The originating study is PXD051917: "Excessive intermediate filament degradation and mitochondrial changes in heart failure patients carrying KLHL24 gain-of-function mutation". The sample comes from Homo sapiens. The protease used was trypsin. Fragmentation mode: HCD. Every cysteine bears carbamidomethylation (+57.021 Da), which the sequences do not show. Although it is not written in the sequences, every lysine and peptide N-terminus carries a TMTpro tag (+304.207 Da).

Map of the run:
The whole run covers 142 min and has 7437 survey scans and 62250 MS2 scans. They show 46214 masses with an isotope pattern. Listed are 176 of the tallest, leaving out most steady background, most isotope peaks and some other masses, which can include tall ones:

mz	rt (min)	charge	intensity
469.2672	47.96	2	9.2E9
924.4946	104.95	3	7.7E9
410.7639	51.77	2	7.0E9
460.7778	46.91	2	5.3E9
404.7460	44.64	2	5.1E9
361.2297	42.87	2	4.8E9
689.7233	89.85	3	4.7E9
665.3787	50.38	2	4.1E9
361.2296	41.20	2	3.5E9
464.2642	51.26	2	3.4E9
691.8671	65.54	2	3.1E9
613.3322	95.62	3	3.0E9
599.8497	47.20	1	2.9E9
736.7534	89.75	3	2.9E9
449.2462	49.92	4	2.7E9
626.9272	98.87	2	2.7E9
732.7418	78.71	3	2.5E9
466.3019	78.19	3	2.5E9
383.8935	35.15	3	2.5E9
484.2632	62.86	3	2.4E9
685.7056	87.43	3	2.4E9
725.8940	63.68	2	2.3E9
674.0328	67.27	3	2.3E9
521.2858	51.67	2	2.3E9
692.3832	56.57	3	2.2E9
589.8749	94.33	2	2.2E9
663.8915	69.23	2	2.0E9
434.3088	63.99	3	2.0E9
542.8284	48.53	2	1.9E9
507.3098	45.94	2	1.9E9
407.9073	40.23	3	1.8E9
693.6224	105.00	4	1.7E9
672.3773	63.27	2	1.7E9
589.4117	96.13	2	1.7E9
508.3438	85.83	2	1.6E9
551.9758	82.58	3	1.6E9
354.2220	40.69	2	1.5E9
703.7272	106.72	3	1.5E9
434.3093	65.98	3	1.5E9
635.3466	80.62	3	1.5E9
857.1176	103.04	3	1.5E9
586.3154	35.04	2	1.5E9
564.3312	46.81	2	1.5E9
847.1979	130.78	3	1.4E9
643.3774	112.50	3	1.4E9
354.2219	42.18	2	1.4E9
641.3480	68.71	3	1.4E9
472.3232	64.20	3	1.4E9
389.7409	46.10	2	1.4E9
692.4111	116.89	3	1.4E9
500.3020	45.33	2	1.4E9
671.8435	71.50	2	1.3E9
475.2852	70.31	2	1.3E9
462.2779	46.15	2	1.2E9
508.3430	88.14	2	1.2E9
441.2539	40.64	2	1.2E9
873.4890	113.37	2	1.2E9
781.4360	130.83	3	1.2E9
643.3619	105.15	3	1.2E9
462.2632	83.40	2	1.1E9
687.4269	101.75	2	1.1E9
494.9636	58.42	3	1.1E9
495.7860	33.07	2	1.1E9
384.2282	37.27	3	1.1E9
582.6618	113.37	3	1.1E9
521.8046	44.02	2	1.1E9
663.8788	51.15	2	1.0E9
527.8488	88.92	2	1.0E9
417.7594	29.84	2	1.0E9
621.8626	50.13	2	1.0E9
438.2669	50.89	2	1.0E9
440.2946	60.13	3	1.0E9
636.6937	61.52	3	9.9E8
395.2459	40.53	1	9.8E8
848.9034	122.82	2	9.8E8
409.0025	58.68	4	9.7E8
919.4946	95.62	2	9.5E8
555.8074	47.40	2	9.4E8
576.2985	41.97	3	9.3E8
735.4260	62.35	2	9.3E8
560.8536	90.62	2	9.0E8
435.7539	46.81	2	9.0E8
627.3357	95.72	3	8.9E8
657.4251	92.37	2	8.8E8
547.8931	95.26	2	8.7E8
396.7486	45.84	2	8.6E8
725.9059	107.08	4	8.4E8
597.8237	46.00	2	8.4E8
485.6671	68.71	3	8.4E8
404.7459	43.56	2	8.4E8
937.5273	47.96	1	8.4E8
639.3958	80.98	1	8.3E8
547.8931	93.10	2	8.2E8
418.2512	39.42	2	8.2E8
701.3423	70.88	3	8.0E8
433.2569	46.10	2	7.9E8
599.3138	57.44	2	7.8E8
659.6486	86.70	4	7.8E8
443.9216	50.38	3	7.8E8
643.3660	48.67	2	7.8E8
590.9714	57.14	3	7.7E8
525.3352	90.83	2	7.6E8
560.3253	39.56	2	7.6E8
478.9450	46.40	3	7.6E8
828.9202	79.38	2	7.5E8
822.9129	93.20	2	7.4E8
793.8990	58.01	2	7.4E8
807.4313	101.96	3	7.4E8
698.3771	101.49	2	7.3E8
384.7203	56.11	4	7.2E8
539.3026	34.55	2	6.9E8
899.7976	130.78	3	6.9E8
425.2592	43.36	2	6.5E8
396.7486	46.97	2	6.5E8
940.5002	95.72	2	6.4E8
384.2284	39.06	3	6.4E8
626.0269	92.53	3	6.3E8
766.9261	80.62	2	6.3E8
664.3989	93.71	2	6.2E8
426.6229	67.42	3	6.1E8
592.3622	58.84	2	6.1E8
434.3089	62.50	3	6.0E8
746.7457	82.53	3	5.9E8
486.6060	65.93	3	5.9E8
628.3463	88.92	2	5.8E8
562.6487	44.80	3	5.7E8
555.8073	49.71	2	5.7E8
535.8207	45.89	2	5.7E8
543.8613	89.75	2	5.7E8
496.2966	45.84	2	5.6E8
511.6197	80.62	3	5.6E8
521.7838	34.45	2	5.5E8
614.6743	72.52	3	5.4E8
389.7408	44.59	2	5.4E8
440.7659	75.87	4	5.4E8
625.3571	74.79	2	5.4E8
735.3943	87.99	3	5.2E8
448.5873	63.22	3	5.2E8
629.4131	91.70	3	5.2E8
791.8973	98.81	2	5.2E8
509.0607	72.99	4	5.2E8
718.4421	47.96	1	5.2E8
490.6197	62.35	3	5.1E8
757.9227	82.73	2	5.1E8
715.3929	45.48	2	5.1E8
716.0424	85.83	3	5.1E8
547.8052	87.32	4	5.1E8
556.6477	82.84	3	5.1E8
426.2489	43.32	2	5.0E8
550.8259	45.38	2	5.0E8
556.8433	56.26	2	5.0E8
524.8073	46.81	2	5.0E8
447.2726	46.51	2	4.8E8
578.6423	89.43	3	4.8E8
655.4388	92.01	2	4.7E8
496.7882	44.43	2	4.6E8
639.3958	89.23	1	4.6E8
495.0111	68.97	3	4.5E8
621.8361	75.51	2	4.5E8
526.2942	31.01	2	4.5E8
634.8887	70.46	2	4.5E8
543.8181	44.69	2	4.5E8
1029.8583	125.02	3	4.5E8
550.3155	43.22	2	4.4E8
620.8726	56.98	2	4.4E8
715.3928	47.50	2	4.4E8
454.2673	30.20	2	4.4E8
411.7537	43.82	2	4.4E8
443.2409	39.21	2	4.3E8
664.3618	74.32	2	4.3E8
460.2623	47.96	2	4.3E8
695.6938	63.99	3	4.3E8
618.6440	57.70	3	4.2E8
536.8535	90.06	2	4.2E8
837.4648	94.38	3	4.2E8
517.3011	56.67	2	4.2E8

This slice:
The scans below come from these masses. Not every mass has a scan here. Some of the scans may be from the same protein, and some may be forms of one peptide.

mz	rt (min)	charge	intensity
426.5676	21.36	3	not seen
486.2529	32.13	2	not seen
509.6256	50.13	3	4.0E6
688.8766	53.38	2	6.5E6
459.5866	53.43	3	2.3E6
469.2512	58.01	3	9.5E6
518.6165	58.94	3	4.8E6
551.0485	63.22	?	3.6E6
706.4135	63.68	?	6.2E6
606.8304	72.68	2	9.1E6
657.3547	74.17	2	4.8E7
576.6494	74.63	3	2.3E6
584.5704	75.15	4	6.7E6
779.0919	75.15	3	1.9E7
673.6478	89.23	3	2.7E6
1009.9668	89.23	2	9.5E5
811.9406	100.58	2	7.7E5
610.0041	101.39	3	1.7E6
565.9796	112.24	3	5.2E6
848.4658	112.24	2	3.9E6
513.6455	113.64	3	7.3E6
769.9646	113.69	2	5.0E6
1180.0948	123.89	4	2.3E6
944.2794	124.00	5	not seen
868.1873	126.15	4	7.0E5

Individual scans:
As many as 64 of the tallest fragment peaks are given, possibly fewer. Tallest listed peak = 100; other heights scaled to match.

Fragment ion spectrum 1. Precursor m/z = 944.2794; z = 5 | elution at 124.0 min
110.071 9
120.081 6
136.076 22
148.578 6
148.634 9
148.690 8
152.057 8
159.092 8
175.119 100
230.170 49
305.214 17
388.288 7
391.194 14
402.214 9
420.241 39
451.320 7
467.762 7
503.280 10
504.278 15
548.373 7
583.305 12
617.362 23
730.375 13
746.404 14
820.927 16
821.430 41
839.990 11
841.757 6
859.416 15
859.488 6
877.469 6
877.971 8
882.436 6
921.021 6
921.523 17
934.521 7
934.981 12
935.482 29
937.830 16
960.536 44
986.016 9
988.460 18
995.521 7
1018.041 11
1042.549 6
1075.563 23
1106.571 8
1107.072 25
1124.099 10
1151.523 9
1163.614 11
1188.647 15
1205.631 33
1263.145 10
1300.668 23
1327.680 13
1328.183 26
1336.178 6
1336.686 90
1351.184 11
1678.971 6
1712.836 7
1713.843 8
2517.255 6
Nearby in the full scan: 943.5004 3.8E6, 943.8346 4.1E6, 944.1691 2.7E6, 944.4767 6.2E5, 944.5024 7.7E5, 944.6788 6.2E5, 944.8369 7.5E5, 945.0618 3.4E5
What each peak is: {"y1": 175.119, "y4": 504.278, "y15²⁺": 1018.041, "y19³⁺": 841.757, "b5": 821.430, "b6": 934.521, "b9": 1205.631, "b4-H2O": 746.404, "Imm-Y": 136.076, "cleaved tag": 305.214}
Candidate: EQTTGLAAELQQQQAEYEDLMGQKDDLNSQLQESLR picked at isotope +1
Posterior probability: 60%
Other possibilities: something unlisted, 40%

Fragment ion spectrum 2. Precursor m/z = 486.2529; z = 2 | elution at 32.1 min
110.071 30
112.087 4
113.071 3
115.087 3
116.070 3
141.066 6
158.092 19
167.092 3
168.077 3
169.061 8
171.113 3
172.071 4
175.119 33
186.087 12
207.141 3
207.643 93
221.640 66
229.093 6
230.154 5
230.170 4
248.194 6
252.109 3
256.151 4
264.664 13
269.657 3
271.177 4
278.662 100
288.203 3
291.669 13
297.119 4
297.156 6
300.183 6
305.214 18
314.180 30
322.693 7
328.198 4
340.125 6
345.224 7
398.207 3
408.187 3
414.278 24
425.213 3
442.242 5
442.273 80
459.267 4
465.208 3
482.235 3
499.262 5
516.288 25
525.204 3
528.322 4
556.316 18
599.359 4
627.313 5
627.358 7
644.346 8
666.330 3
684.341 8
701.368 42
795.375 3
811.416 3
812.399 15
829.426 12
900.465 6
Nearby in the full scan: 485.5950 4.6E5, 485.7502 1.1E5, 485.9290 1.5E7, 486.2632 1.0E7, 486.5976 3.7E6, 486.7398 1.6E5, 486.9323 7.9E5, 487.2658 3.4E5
What each peak is: no assignments
Candidate: unassigned
Seems to contain ions of: HNAQGQGNGLR [z=3] - y1 175.119, y2 288.203, y3 345.224, y4 459.267, y5 516.288, b2 556.316, b3 627.358, y6 644.346, y7 701.368, y8 829.426, y9 900.465

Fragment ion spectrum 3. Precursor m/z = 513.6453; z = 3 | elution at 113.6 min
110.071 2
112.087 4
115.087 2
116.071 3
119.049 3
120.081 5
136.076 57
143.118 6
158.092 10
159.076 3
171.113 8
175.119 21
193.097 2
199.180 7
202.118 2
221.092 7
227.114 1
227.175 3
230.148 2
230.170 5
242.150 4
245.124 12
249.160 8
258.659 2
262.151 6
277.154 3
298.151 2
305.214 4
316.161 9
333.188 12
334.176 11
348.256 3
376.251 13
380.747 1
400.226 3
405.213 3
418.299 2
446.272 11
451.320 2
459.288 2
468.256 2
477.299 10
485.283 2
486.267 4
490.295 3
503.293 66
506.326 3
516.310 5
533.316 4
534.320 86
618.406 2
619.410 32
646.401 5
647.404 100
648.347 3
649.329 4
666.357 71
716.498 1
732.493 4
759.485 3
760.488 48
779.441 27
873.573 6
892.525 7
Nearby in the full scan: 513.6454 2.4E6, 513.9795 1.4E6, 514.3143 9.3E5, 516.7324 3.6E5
What each peak is: {"y1": 175.119, "y2": 262.151, "y3": 333.188, "y4": 446.272, "y5": 503.293, "y6": 666.357, "y7": 779.441, "y8": 892.525, "b1": 376.251, "b2": 477.299, "b3": 534.320, "b4": 647.404, "b5": 760.488, "b6": 873.573, "y1-NH3": 158.092, "y2-NH3": 245.124, "y3-NH3": 316.161, "y5-H2O": 485.283, "y5-NH3": 486.267, "y6-H2O": 648.347, "y6-NH3": 649.329, "b2-H2O": 459.288, "b3-H2O": 516.310, "a1": 348.256, "a3": 506.326, "a4": 619.410, "a5": 732.493, "internal GI-CO": 143.118, "internal TG": 159.076, "internal GI": 171.113, "internal YG-CO": 193.097, "internal IL-CO": 199.180, "internal YG": 221.092, "internal IL": 227.175, "internal GLA": 242.150, "internal LY-CO": 249.160, "internal LY": 277.154, "internal LYG": 334.176, "internal YGLA": 405.213, "Imm-R-NH3": 112.087, "Imm-Y": 136.076, "cleaved tag": 305.214}
Candidate: ATGILLYGLASR
Posterior probability: 99%

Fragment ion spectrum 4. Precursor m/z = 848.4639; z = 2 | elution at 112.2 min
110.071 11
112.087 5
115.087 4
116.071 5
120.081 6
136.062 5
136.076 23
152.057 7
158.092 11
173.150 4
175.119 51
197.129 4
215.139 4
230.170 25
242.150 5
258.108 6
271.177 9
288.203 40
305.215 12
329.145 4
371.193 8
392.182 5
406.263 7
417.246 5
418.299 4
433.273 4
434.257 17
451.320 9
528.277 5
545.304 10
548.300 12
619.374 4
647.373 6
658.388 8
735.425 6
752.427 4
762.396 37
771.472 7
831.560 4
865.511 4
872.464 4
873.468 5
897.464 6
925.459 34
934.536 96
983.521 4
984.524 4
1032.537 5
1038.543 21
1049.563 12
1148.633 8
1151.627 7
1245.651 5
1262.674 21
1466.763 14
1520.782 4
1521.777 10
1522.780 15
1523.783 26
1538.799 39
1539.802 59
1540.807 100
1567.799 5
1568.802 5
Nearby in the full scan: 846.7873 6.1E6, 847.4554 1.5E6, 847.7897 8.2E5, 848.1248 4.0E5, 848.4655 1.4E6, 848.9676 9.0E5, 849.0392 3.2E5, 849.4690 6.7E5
What each peak is: {"y1": 175.119, "y2": 288.203, "y3": 417.246, "y4": 545.304, "y5": 658.388, "y6": 771.472, "y7": 934.536, "y8": 1049.563, "y9": 1148.633, "y10": 1262.674, "b1": 434.257, "b2": 548.300, "b3": 647.373, "b4": 762.396, "b5": 925.459, "b6": 1038.543, "b7": 1151.627, "y1-NH3": 158.092, "y2-NH3": 271.177, "y4-NH3": 528.277, "y8-NH3": 1032.537, "y10-NH3": 1245.651, "a1": 406.263, "a3": 619.374, "a5": 897.464, "internal IQ": 242.150, "internal QE": 258.108, "internal NVD": 329.145, "internal IQE": 371.193, "internal DYI": 392.182, "Imm-R-NH3": 112.087, "Imm-Y": 136.076, "cleaved tag": 305.215}
Candidate: ENVDYIIQELR
Posterior probability: 99%

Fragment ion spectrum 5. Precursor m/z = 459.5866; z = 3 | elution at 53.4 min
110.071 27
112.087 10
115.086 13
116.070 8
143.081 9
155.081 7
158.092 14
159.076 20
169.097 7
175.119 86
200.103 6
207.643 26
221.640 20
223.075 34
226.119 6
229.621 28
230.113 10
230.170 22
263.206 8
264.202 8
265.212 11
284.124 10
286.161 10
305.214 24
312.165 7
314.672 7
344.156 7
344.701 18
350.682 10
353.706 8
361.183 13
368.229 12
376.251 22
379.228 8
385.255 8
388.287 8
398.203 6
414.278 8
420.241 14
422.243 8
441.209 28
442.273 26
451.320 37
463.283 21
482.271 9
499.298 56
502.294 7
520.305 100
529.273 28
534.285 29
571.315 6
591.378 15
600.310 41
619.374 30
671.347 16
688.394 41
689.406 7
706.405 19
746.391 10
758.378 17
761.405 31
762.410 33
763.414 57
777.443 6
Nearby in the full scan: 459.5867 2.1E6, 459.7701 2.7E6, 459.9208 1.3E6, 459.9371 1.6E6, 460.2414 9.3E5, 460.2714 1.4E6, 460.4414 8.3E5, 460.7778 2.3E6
What each peak is: {"y1": 175.119, "y3": 361.183, "y4²⁺": 229.621, "y5": 529.273, "y6": 600.310, "y7": 671.347, "y8": 758.378, "b1": 376.251, "b2": 463.283, "b3": 520.305, "b4": 619.374, "b5": 706.405, "b6": 777.443, "y1-NH3": 158.092, "y3-NH3": 344.156, "y4-NH3": 441.209, "b3-H2O": 502.294, "b5-H2O": 688.394, "a4": 591.378, "internal AA-CO": 115.086, "internal AA": 143.081, "internal PG": 155.081, "internal SA": 159.076, "internal AP": 169.097, "internal APG": 226.119, "internal SAA": 230.113, "internal PGE": 284.124, "Imm-R-NH3": 112.087, "cleaved tag": 305.214}
Candidate: ASGVSAAAPGER
Posterior probability: 99%

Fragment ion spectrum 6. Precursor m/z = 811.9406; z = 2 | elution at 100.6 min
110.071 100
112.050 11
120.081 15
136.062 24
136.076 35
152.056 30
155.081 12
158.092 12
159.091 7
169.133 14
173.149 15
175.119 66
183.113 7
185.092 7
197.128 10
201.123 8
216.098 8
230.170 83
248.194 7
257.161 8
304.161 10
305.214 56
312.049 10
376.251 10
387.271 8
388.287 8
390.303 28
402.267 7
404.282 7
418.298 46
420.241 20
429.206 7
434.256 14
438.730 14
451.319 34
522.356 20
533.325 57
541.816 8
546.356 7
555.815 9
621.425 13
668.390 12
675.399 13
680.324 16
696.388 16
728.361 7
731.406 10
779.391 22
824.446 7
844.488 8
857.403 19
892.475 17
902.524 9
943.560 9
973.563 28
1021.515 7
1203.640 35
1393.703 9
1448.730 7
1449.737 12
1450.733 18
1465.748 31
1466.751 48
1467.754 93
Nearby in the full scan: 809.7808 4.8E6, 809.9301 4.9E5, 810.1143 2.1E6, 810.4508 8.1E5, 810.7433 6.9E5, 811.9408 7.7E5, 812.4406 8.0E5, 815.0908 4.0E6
What each peak is: {"y1": 175.119, "y3": 387.271, "y6": 731.406, "y7": 844.488, "y8": 943.560, "y10": 1203.640, "b1": 420.241, "b3": 680.324, "b4": 779.391, "b5": 892.475, "y1-NH3": 158.092, "y2-NH3": 257.161, "cleaved tag": 305.214}
Candidate: DMEVLSQEIVR
Posterior probability: 99%

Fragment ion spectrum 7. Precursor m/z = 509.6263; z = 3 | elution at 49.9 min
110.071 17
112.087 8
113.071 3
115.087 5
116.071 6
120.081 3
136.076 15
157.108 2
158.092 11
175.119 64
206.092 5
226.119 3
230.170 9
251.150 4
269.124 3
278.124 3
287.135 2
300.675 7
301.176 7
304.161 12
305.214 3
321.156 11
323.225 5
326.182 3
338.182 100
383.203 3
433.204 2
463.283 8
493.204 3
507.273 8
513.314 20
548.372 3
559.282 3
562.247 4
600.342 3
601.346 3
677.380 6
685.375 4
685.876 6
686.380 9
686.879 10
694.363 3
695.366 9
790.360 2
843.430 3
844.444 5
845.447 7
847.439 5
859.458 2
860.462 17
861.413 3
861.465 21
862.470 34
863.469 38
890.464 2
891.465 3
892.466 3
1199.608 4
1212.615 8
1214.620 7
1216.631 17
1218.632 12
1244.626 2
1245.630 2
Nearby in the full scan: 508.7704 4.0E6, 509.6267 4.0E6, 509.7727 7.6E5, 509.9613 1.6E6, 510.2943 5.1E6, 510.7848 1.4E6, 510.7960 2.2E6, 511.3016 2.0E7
What each peak is: {"y1": 175.119, "y2": 304.161, "y3": 433.204, "y4": 562.247, "y6": 790.360, "y1-H2O": 157.108, "y1-NH3": 158.092, "y2-NH3": 287.135, "Imm-R-NH3": 112.087, "cleaved tag": 305.214}
Candidate: KVEEEER
Posterior probability: 99%

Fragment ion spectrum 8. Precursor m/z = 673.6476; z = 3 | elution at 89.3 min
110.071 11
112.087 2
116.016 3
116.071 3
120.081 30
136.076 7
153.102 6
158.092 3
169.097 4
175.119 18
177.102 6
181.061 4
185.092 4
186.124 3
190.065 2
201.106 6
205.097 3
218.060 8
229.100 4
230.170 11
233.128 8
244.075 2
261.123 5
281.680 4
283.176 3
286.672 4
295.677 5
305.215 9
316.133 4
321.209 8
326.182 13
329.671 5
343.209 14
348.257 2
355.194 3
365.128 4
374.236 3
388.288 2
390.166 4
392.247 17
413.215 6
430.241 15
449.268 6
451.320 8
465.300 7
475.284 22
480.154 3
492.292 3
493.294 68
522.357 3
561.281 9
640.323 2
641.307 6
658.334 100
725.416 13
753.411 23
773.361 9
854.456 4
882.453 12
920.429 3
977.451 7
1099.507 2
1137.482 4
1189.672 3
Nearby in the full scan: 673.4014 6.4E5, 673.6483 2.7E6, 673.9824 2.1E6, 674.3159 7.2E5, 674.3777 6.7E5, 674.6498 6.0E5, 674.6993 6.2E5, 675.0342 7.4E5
What each peak is: {"y1": 175.119, "y3": 343.209, "y4": 430.241, "y5": 561.281, "y6": 658.334, "y6²⁺": 329.671, "y7": 773.361, "y8": 920.429, "y9": 977.451, "y10": 1137.482, "b1": 392.247, "b2": 493.294, "b4": 753.411, "b5": 882.453, "b7": 1099.507, "y1-NH3": 158.092, "y3-NH3": 326.182, "y4-NH3": 413.215, "y6-H2O": 640.323, "y6-NH3": 641.307, "b2-H2O": 475.284, "a2": 465.300, "a4": 725.416, "a5": 854.456, "internal PA": 169.097, "internal GF-CO": 177.102, "internal SP": 185.092, "internal CG-CO": 190.065, "internal PM-CO": 201.106, "internal GF": 205.097, "internal CG": 218.060, "internal PM": 229.100, "internal PY-CO": 233.128, "internal PY": 261.123, "internal PMS": 316.133, "internal CGF": 365.128, "internal PYE": 390.166, "internal CGFD": 480.154, "Imm-R-NH3": 112.087, "Imm-F": 120.081, "Imm-Y": 136.076, "cleaved tag": 305.215}
Candidate: STPYECGFDPMSPAR
Posterior probability: 99%

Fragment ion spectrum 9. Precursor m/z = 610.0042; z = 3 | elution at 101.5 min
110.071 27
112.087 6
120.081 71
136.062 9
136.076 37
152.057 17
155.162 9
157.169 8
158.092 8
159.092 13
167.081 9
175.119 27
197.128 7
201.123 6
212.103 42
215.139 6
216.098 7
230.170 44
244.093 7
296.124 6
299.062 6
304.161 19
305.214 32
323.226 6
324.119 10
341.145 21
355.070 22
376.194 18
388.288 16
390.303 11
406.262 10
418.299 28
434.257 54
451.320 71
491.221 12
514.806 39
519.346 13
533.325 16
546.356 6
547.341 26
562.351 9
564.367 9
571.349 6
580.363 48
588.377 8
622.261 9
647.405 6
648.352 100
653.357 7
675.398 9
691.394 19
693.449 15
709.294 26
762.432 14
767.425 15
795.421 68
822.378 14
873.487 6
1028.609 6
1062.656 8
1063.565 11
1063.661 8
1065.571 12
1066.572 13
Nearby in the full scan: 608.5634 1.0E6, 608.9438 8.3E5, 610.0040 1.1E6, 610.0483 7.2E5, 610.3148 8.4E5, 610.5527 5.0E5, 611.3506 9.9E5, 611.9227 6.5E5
What each peak is: {"y1": 451.320, "y2": 580.363, "y3": 693.449, "b1": 418.299, "b2": 533.325, "b3": 648.352, "b4": 795.421, "y2-H2O": 562.351, "a1": 390.303, "a4": 767.425, "internal PNE": 341.145, "Imm-F": 120.081, "cleaved tag": 305.214}
Candidate: IDDFPNELEK
Posterior probability: 99%

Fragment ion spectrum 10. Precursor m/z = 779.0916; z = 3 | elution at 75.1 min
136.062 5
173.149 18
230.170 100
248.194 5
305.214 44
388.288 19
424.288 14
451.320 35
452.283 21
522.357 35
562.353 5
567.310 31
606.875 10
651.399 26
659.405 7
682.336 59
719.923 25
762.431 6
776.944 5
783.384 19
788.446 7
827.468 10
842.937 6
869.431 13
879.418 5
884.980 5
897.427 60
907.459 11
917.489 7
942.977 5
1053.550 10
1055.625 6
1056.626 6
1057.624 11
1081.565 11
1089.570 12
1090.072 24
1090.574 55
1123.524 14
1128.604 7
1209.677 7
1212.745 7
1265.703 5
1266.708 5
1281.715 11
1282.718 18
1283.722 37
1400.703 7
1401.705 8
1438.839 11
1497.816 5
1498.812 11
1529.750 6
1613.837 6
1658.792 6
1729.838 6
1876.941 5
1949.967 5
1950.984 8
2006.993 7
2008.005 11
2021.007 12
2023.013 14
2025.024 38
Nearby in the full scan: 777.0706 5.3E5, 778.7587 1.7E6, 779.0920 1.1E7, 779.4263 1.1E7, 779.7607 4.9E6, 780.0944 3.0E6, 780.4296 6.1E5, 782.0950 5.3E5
What each peak is: {"y1": 451.320, "y2": 522.357, "y3": 651.399, "y5": 1212.745, "y5²⁺": 606.875, "y7": 1438.839, "y7²⁺": 719.923, "y8²⁺": 776.944, "y9²⁺": 827.468, "y10²⁺": 884.980, "b1": 452.283, "b2": 567.310, "b3": 682.336, "b4": 783.384, "b5": 897.427, "b7": 1123.524, "b9²⁺": 842.937, "b10²⁺": 907.459, "b11²⁺": 942.977, "y4-H2O": 762.431, "b5-H2O": 879.418, "a1": 424.288, "a5": 869.431, "internal EK": 562.353, "internal PEK": 659.405, "internal PEKE": 788.446, "internal PEKEE": 917.489, "cleaved tag": 305.214}
Candidate: FDDTNPEKEEAK
Posterior probability: 99%

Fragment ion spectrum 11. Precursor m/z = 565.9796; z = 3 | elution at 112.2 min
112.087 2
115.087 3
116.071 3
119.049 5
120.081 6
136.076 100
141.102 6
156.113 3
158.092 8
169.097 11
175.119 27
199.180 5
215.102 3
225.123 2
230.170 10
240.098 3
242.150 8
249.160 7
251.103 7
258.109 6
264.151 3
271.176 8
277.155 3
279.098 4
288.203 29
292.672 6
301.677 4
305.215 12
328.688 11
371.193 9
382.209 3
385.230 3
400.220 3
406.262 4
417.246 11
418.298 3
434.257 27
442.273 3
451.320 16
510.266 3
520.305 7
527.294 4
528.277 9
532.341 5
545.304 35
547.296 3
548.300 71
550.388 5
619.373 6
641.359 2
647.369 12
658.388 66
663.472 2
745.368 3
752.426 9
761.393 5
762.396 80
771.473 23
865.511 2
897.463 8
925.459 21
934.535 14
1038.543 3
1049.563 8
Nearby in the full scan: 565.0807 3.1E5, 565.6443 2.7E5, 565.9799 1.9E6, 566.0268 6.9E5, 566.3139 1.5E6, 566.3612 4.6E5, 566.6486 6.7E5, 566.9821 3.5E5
Same neutral mass as scan 4, in a different charge state and at about the same time. Recurring here: that scan's y1, y2, y3, y4, y5, y6, y7 and y8.
What each peak is: {"y1": 175.119, "y2": 288.203, "y3": 417.246, "y4": 545.304, "y5": 658.388, "y6": 771.473, "y7": 934.535, "y8": 1049.563, "b1": 434.257, "b2": 548.300, "b3": 647.369, "b4": 762.396, "b5": 925.459, "b6": 1038.543, "y1-NH3": 158.092, "y2-NH3": 271.176, "y3-NH3": 400.220, "y4-H2O": 527.294, "y4-NH3": 528.277, "y4-H2O²⁺": 264.151, "y5-NH3": 641.359, "b4-NH3": 745.368, "a1": 406.262, "a2": 520.305, "a3": 619.373, "a5": 897.463, "internal VD": 215.102, "internal QE-H2O": 240.098, "internal IQ": 242.150, "internal YI-CO": 249.160, "internal DY-CO": 251.103, "internal QE": 258.109, "internal YI": 277.155, "internal DY": 279.098, "internal IQE": 371.193, "Imm-R-NH3": 112.087, "Imm-Y": 136.076, "cleaved tag": 305.215}
Candidate: ENVDYIIQELR
Posterior probability: 99%

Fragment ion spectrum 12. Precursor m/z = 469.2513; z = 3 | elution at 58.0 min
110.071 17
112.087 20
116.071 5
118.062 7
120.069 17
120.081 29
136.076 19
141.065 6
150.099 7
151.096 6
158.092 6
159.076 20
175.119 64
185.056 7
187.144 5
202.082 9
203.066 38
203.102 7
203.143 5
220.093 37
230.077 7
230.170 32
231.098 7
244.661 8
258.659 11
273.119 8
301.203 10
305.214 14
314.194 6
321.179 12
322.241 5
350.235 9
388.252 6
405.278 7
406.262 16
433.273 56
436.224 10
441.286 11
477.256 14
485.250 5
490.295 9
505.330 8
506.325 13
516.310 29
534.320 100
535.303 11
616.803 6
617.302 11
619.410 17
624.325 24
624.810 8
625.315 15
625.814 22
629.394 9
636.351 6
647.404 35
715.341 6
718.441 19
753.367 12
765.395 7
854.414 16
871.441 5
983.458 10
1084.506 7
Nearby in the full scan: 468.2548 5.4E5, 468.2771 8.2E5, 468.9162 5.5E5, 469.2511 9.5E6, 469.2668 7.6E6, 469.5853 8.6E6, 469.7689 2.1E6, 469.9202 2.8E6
What each peak is: {"y1": 175.119, "y4²⁺": 321.179, "y6": 871.441, "y6²⁺": 436.224, "b1": 406.262, "b2": 535.303, "b3": 636.351, "b4": 765.395, "y1-NH3": 158.092, "y2-NH3": 314.194, "y3-NH3": 477.256, "y4-NH3": 624.325, "y5-NH3": 753.367, "y6-NH3": 854.414, "y7-NH3": 983.458, "Imm-R-NH3": 112.087, "Imm-F": 120.081, "Imm-Y": 136.076, "cleaved tag": 305.214}
Candidate: TETEFYRR
Posterior probability: 99%

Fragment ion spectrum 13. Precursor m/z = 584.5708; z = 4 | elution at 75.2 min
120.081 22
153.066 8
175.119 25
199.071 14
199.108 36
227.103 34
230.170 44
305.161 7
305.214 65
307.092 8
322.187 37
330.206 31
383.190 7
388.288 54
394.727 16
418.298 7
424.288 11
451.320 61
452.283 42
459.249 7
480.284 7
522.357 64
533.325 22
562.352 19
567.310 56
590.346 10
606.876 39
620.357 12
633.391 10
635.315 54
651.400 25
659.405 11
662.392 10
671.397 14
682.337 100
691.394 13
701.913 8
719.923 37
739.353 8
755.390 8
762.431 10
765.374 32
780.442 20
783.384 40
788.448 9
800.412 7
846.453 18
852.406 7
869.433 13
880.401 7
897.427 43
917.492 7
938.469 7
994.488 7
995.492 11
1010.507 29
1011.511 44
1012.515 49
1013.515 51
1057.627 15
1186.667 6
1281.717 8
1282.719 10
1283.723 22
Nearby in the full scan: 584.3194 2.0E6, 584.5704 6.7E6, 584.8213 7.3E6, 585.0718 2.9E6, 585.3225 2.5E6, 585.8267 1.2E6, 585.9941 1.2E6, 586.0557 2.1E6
The same neutral mass as scan 10, at another charge and at about the same time. Shared peaks include scan 10's b3, b4, b5, y1, y2, y3, y5²⁺ and y7²⁺.
What each peak is: {"y1": 451.320, "y2": 522.357, "y3": 651.400, "y4": 780.442, "y5²⁺": 606.876, "y6²⁺": 671.397, "y7²⁺": 719.923, "y7³⁺": 480.284, "b1": 452.283, "b2": 567.310, "b3": 682.337, "b4": 783.384, "b5": 897.427, "b6": 994.488, "y3-H2O": 633.391, "y4-H2O": 762.431, "y6-H2O²⁺": 662.392, "b4-H2O": 765.374, "b5-NH3": 880.401, "a1": 424.288, "a4": 755.390, "a5": 869.433, "internal PE-CO": 199.108, "internal PE": 227.103, "internal EK": 562.352, "internal PEK": 659.405, "internal EKE": 691.394, "internal PEKE": 788.448, "internal PEKEE": 917.492, "Imm-F": 120.081, "cleaved tag": 305.214}
Candidate: FDDTNPEKEEAK
Posterior probability: 99%

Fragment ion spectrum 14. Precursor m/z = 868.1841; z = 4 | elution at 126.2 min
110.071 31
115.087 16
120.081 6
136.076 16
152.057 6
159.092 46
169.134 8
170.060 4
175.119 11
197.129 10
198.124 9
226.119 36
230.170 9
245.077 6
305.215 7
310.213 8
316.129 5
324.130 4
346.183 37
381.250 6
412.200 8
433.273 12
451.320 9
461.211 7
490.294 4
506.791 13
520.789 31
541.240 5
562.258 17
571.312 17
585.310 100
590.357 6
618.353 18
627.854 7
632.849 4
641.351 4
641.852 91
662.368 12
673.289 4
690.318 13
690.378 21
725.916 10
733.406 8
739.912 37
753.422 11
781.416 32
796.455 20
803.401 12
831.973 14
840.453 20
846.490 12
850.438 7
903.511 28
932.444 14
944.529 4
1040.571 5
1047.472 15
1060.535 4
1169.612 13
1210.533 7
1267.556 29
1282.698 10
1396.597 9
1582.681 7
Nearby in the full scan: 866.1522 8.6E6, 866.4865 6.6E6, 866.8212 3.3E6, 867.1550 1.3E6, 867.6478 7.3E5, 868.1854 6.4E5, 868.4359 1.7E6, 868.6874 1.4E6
What each peak is: {"y1": 175.119, "y3": 346.183, "y4": 461.211, "y5": 562.258, "y6": 690.318, "y7": 803.401, "y8": 932.444, "y9": 1047.472, "y10": 1210.533, "y11": 1267.556, "y12": 1396.597, "y13": 1582.681, "b3": 662.368, "b4": 733.406, "b5": 846.490, "b6": 903.511, "b7": 1040.571, "b7²⁺": 520.789, "b8": 1169.612, "b8²⁺": 585.310, "b9": 1282.698, "b9²⁺": 641.852, "b10²⁺": 690.378, "b11²⁺": 739.912, "b12²⁺": 796.455, "b13²⁺": 831.973, "b15²⁺": 944.529, "y6-NH3": 673.289, "b9-H2O²⁺": 632.849, "internal PV-CO": 169.134, "internal PV": 197.129, "internal PQ-CO": 198.124, "internal PQ": 226.119, "internal DE": 245.077, "internal LPV": 310.213, "internal WE": 316.129, "internal GHE": 324.130, "internal PVLA": 381.250, "internal PQW": 412.200, "internal PQWE": 541.240, "Imm-H": 110.071, "Imm-Y": 136.076, "Imm-W": 159.092, "cleaved tag": 305.215}
Candidate: ELDALGHELPVLAPQWEGYDELQTDGNR
Posterior probability: 99%

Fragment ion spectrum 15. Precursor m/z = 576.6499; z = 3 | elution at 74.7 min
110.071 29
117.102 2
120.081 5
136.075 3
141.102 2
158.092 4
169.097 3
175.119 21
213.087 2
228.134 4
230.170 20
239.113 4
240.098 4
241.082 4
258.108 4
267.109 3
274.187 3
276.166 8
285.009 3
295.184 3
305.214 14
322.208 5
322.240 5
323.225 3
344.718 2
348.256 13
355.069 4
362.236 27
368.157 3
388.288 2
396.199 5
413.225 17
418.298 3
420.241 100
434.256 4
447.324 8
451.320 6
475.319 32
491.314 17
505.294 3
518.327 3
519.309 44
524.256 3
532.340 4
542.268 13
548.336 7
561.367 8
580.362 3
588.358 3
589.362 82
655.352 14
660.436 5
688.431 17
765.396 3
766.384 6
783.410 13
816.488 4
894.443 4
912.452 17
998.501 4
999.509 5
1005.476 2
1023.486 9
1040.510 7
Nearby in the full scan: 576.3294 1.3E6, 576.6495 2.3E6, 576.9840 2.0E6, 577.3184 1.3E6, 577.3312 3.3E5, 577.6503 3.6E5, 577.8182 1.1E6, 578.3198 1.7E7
What each peak is: {"y1": 175.119, "y2": 276.166, "y3": 413.225, "y4": 542.268, "y5": 655.352, "y6": 783.410, "y7": 912.452, "y8": 1040.510, "b1": 362.236, "b2": 475.319, "b3": 589.362, "b4": 688.431, "b5": 816.488, "y1-NH3": 158.092, "y3-NH3": 396.199, "y4-H2O": 524.256, "y6-H2O": 765.396, "y6-NH3": 766.384, "y7-H2O": 894.443, "y8-NH3": 1023.486, "a2": 447.324, "a3": 561.367, "a4": 660.436, "internal LN": 228.134, "internal HT": 239.113, "internal QE-H2O": 240.098, "internal QE": 258.108, "internal EH": 267.109, "internal EHT": 368.157, "Imm-H": 110.071, "cleaved tag": 305.214}
Candidate: GLNVQEQLEHTR
Posterior probability: 99%

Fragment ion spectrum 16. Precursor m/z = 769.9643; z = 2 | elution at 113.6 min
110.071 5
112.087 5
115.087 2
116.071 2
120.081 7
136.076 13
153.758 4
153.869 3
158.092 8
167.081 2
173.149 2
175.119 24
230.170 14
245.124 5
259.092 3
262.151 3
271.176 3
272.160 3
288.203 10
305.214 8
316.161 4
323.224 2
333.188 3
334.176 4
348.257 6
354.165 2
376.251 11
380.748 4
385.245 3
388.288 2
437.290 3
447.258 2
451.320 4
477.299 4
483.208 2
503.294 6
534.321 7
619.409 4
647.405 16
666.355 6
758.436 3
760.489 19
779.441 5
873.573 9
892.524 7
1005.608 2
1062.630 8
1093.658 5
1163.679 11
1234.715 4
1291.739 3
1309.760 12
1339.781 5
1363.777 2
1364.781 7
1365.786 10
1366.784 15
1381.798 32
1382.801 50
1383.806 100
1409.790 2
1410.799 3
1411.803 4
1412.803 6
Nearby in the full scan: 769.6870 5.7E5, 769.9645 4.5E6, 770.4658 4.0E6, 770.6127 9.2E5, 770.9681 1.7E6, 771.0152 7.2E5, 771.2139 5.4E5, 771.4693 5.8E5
Same neutral mass as scan 3, in a different charge state and at about the same time. Recurring here: scan 3's b6, y1, y2, y3, y5, y6, y7 and y8.
What each peak is: {"y1": 175.119, "y2": 262.151, "y3": 333.188, "y5": 503.294, "y6": 666.355, "y7": 779.441, "y8": 892.524, "y9": 1005.608, "y10": 1062.630, "y11": 1163.679, "b1": 376.251, "b2": 477.299, "b3": 534.321, "b4": 647.405, "b5": 760.489, "b6": 873.573, "b8": 1093.658, "y1-NH3": 158.092, "y2-NH3": 245.124, "y3-NH3": 316.161, "a1": 348.257, "a4": 619.409, "internal TGI": 272.160, "internal LYG": 334.176, "internal TGIL": 385.245, "internal LLYG": 447.258, "Imm-R-NH3": 112.087, "Imm-Y": 136.076, "cleaved tag": 305.214}
Candidate: ATGILLYGLASR
Posterior probability: 99%

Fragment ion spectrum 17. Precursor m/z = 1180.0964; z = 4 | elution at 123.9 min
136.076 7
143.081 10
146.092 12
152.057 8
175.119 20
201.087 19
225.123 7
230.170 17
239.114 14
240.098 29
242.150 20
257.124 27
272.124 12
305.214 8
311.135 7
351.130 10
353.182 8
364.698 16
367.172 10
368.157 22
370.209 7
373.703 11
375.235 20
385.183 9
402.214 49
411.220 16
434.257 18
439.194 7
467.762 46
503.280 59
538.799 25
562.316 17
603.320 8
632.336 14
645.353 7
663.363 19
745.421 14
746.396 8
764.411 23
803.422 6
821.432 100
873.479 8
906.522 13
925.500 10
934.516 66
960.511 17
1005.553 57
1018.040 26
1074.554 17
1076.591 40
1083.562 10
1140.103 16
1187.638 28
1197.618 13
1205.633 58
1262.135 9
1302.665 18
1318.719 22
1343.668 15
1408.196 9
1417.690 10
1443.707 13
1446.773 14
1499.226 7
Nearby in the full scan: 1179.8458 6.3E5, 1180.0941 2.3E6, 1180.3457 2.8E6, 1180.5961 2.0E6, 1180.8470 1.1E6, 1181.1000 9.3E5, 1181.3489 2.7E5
What each peak is: {"y1": 175.119, "y3": 375.235, "y5": 632.336, "y6": 745.421, "y7": 873.479, "y8": 960.511, "y9": 1074.554, "y10": 1187.638, "y11": 1302.665, "y12": 1417.690, "y13²⁺": 925.500, "y15²⁺": 1018.040, "y16²⁺": 1083.562, "y17²⁺": 1140.103, "y18²⁺": 1197.618, "y19²⁺": 1262.135, "y20²⁺": 1343.668, "y21²⁺": 1408.196, "y22²⁺": 1443.707, "b1": 434.257, "b2": 562.316, "b3": 663.363, "b4": 764.411, "b5": 821.432, "b6": 934.516, "b7": 1005.553, "b8": 1076.591, "b9": 1205.633, "b10": 1318.719, "b11": 1446.773, "y6-NH3²⁺": 364.698, "y23-NH3²⁺": 1499.226, "b3-H2O": 645.353, "b4-H2O": 746.396, "b5-H2O": 803.422, "a6": 906.522, "internal AA": 143.081, "internal AE": 201.087, "internal LQ": 242.150, "internal QQ": 257.124, "internal AAE": 272.124, "internal LQQ": 370.209, "internal QQQ": 385.183, "Imm-Y": 136.076, "cleaved tag": 305.214}
Candidate: EQTTGLAAELQQQQAEYEDLMGQKDDLNSQLQESLR picked at isotope +1
Posterior probability: 98%

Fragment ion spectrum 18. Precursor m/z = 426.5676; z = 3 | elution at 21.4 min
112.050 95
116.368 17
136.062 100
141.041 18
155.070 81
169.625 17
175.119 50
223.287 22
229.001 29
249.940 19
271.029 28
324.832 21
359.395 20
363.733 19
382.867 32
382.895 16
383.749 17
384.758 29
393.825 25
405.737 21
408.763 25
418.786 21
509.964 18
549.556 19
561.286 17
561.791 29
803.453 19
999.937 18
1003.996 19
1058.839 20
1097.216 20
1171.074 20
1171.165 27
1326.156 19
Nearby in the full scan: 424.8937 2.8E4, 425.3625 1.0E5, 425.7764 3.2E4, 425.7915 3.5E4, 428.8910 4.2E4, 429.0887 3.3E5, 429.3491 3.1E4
What each peak is: no assignments
Candidate: unknown

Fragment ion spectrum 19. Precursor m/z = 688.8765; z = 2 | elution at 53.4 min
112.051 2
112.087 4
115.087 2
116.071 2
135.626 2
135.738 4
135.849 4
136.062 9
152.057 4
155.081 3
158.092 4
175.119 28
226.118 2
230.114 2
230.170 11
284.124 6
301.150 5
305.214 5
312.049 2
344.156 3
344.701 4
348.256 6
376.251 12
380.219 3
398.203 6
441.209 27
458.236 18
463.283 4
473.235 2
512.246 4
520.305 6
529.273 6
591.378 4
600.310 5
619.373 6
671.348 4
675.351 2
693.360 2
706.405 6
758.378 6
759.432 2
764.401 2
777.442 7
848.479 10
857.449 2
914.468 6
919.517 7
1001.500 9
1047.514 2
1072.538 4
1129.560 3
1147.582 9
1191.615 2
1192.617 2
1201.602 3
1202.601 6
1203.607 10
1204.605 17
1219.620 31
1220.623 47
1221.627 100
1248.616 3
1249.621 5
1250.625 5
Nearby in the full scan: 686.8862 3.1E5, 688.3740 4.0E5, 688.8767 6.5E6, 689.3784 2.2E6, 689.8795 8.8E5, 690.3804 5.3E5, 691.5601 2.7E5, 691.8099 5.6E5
The same neutral mass as scan 5, at another charge and at about the same time. Recurring here: scan 5's b4, b5, b6, y1, y5, y6, y7 and y8.
What each peak is: {"y1": 175.119, "y4": 458.236, "y5": 529.273, "y6": 600.310, "y7": 671.348, "y8": 758.378, "y9": 857.449, "y10": 914.468, "y11": 1001.500, "b1": 376.251, "b2": 463.283, "b3": 520.305, "b4": 619.373, "b5": 706.405, "b6": 777.442, "b7": 848.479, "b8": 919.517, "y1-NH3": 158.092, "y3-NH3": 344.156, "y4-NH3": 441.209, "y5-NH3": 512.246, "b6-H2O": 759.432, "a1": 348.256, "a4": 591.378, "internal APG": 226.118, "internal SAA": 230.114, "internal PGE": 284.124, "internal SAAA": 301.150, "Imm-R-NH3": 112.087, "cleaved tag": 305.214}
Candidate: ASGVSAAAPGER
Posterior probability: 99%

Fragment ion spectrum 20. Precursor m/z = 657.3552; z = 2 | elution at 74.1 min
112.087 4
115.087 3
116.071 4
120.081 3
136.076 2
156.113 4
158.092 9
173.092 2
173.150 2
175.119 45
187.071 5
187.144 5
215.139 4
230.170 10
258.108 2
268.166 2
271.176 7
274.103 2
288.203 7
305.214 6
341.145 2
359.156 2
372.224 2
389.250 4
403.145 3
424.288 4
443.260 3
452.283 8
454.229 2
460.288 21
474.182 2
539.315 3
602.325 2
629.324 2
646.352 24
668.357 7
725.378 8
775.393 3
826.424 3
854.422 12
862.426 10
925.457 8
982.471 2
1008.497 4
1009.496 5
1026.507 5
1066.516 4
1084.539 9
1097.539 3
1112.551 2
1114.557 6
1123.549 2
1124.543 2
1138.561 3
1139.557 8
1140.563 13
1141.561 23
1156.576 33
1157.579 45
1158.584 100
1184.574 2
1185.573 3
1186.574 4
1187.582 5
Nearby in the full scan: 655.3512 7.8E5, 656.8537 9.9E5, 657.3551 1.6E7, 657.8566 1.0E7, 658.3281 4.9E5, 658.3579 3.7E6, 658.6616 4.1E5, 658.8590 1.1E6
What each peak is: {"y1": 175.119, "y2": 288.203, "y3": 389.250, "y4": 460.288, "y6": 646.352, "y7": 775.393, "y8": 862.426, "b1": 452.283, "b2": 539.315, "b3": 668.357, "b4": 725.378, "b5": 854.422, "b6": 925.457, "b7": 1026.507, "y1-NH3": 158.092, "y2-NH3": 271.176, "y3-NH3": 372.224, "y4-NH3": 443.260, "y6-NH3": 629.324, "b7-H2O": 1008.497, "a1": 424.288, "a5": 826.424, "internal GEA": 258.108, "internal SEG": 274.103, "internal GEAT": 359.156, "internal SEGE": 403.145, "Imm-R-NH3": 112.087, "Imm-F": 120.081, "cleaved tag": 305.214, "b7-H2O 13C": 1009.496}
Candidate: FSEGEATLR
Posterior probability: 99%

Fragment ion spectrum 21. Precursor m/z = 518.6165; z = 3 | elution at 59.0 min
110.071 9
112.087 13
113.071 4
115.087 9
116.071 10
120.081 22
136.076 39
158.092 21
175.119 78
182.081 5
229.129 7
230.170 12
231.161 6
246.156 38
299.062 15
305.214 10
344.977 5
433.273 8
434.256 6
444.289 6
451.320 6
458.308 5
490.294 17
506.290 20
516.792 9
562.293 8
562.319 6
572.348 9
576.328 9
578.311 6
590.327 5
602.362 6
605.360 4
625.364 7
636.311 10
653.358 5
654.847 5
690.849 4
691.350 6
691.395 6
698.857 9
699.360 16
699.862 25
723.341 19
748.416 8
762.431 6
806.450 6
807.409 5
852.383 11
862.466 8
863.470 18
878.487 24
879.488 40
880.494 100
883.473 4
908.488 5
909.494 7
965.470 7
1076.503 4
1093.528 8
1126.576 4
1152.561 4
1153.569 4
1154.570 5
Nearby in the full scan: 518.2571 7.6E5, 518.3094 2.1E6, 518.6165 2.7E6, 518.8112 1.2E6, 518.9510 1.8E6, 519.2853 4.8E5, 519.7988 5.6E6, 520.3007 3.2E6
What each peak is: {"y1": 175.119, "y2": 246.156, "y6": 636.311, "y7": 723.341, "y8": 852.383, "y9": 965.470, "y10": 1093.528, "b1²⁺": 231.161, "b7²⁺": 516.792, "b8²⁺": 590.327, "b9²⁺": 654.847, "y1-NH3": 158.092, "y2-NH3": 229.129, "y10-NH3": 1076.503, "b2-NH3": 572.348, "Imm-R-NH3": 112.087, "Imm-F": 120.081, "cleaved tag": 305.214}
Candidate: RQLESGGFEAR
Posterior probability: 99%
Probable co-eluting peptide: SGELAVR [z=2] - y4 458.308, b3 578.311, b4 691.395, b5 762.431

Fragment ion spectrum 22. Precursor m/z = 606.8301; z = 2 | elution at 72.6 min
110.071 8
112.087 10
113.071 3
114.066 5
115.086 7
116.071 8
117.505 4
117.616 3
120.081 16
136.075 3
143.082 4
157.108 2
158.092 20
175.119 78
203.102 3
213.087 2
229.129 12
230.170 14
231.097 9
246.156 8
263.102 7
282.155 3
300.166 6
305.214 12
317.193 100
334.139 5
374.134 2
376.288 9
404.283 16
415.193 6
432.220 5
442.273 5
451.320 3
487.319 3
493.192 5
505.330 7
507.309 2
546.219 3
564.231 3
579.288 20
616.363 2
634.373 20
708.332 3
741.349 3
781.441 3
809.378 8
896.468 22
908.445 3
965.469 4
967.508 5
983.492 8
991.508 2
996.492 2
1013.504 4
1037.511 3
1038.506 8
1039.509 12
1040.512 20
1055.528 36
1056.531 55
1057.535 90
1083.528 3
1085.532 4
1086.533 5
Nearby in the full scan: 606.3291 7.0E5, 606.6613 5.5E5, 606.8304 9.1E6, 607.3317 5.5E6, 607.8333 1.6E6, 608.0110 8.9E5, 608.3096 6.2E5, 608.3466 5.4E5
What each peak is: {"y1": 175.119, "y2": 246.156, "y3": 317.193, "y4": 432.220, "y5": 579.288, "y6": 708.332, "y7": 809.378, "b1": 404.283, "b2": 505.330, "b3": 634.373, "b4": 781.441, "b5": 896.468, "b6": 967.508, "y1-H2O": 157.108, "y1-NH3": 158.092, "y2-NH3": 229.129, "y3-NH3": 300.166, "y4-NH3": 415.193, "b2-H2O": 487.319, "b3-H2O": 616.363, "a1": 376.288, "internal AA-CO": 115.086, "internal AA": 143.082, "internal TE-CO": 203.102, "internal TE-H2O": 213.087, "internal TE": 231.097, "internal FD": 263.102, "internal FDA": 334.139, "internal TEFD": 493.192, "Imm-R-NH3": 112.087, "Imm-F": 120.081, "cleaved tag": 305.214}
Candidate: VTEFDAAR
Posterior probability: 99%

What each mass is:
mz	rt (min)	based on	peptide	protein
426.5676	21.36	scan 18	unlabelled	-
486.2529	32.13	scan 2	unlabelled	-
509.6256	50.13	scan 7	KVEEEER	CHD2 (or a close relative)
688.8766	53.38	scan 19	ASGVSAAAPGER	NELFB
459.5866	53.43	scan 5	ASGVSAAAPGER	NELFB
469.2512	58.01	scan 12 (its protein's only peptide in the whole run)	TETEFYRR	MANBA (rests on one peptide)
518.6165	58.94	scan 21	RQLESGGFEAR	EXOC8
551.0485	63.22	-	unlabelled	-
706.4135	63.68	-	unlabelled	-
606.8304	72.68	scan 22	VTEFDAAR	VPS45
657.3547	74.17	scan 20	FSEGEATLR	QARS1
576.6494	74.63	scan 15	GLNVQEQLEHTR	CHD2
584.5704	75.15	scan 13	FDDTNPEKEEAK	QARS1
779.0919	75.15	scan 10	FDDTNPEKEEAK	QARS1
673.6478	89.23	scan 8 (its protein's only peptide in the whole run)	STPYECGFDPMSPAR	MT-ND3 (rests on one peptide)
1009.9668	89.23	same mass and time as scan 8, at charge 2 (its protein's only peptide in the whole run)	STPYECGFDPMSPAR	MT-ND3 (rests on one peptide)
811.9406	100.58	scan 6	DMEVLSQEIVR	GRIPAP1
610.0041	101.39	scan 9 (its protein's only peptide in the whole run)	IDDFPNELEK	HELLS (rests on one peptide)
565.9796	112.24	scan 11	ENVDYIIQELR	VPS45
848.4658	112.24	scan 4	ENVDYIIQELR	VPS45
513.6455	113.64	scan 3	ATGILLYGLASR	QARS1
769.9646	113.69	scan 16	ATGILLYGLASR	QARS1
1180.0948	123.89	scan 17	EQTTGLAAELQQQQAEYEDLMGQKDDLNSQLQESLR picked at isotope +1	GRIPAP1
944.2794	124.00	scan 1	EQTTGLAAELQQQQAEYEDLMGQKDDLNSQLQESLR picked at isotope +1 (uncertain)	GRIPAP1, if the peptide is right
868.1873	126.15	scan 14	ELDALGHELPVLAPQWEGYDELQTDGNR	BID

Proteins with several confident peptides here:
- Scans 3, 10, 13, 16 and 20: 3 peptides of Glutamine--tRNA ligase (QARS1, P47897). These scans cover residues 51-62, 302-313 and 395-403 of its 775 residues.
- Scans 4, 11 and 22: 2 peptides of Vacuolar protein sorting-associated protein 45 (VPS45, Q9NRW7). These scans cover residues 77-87 and 379-386 of its 570 residues.
- Scans 6 and 17: 2 peptides of GRIP1-associated protein 1 (GRIPAP1, Q4V328). These scans cover residues 361-396 and 812-822 of its 841 residues. Scan 1 may belong here too.
- Scans 7 and 15: 2 peptides of Chromodomain-helicase-DNA-binding protein 2 (CHD2, O14647). These scans cover residues 1054-1060 and 1492-1503 of its 1828 residues. 1 of the peptides could also come from a close relative.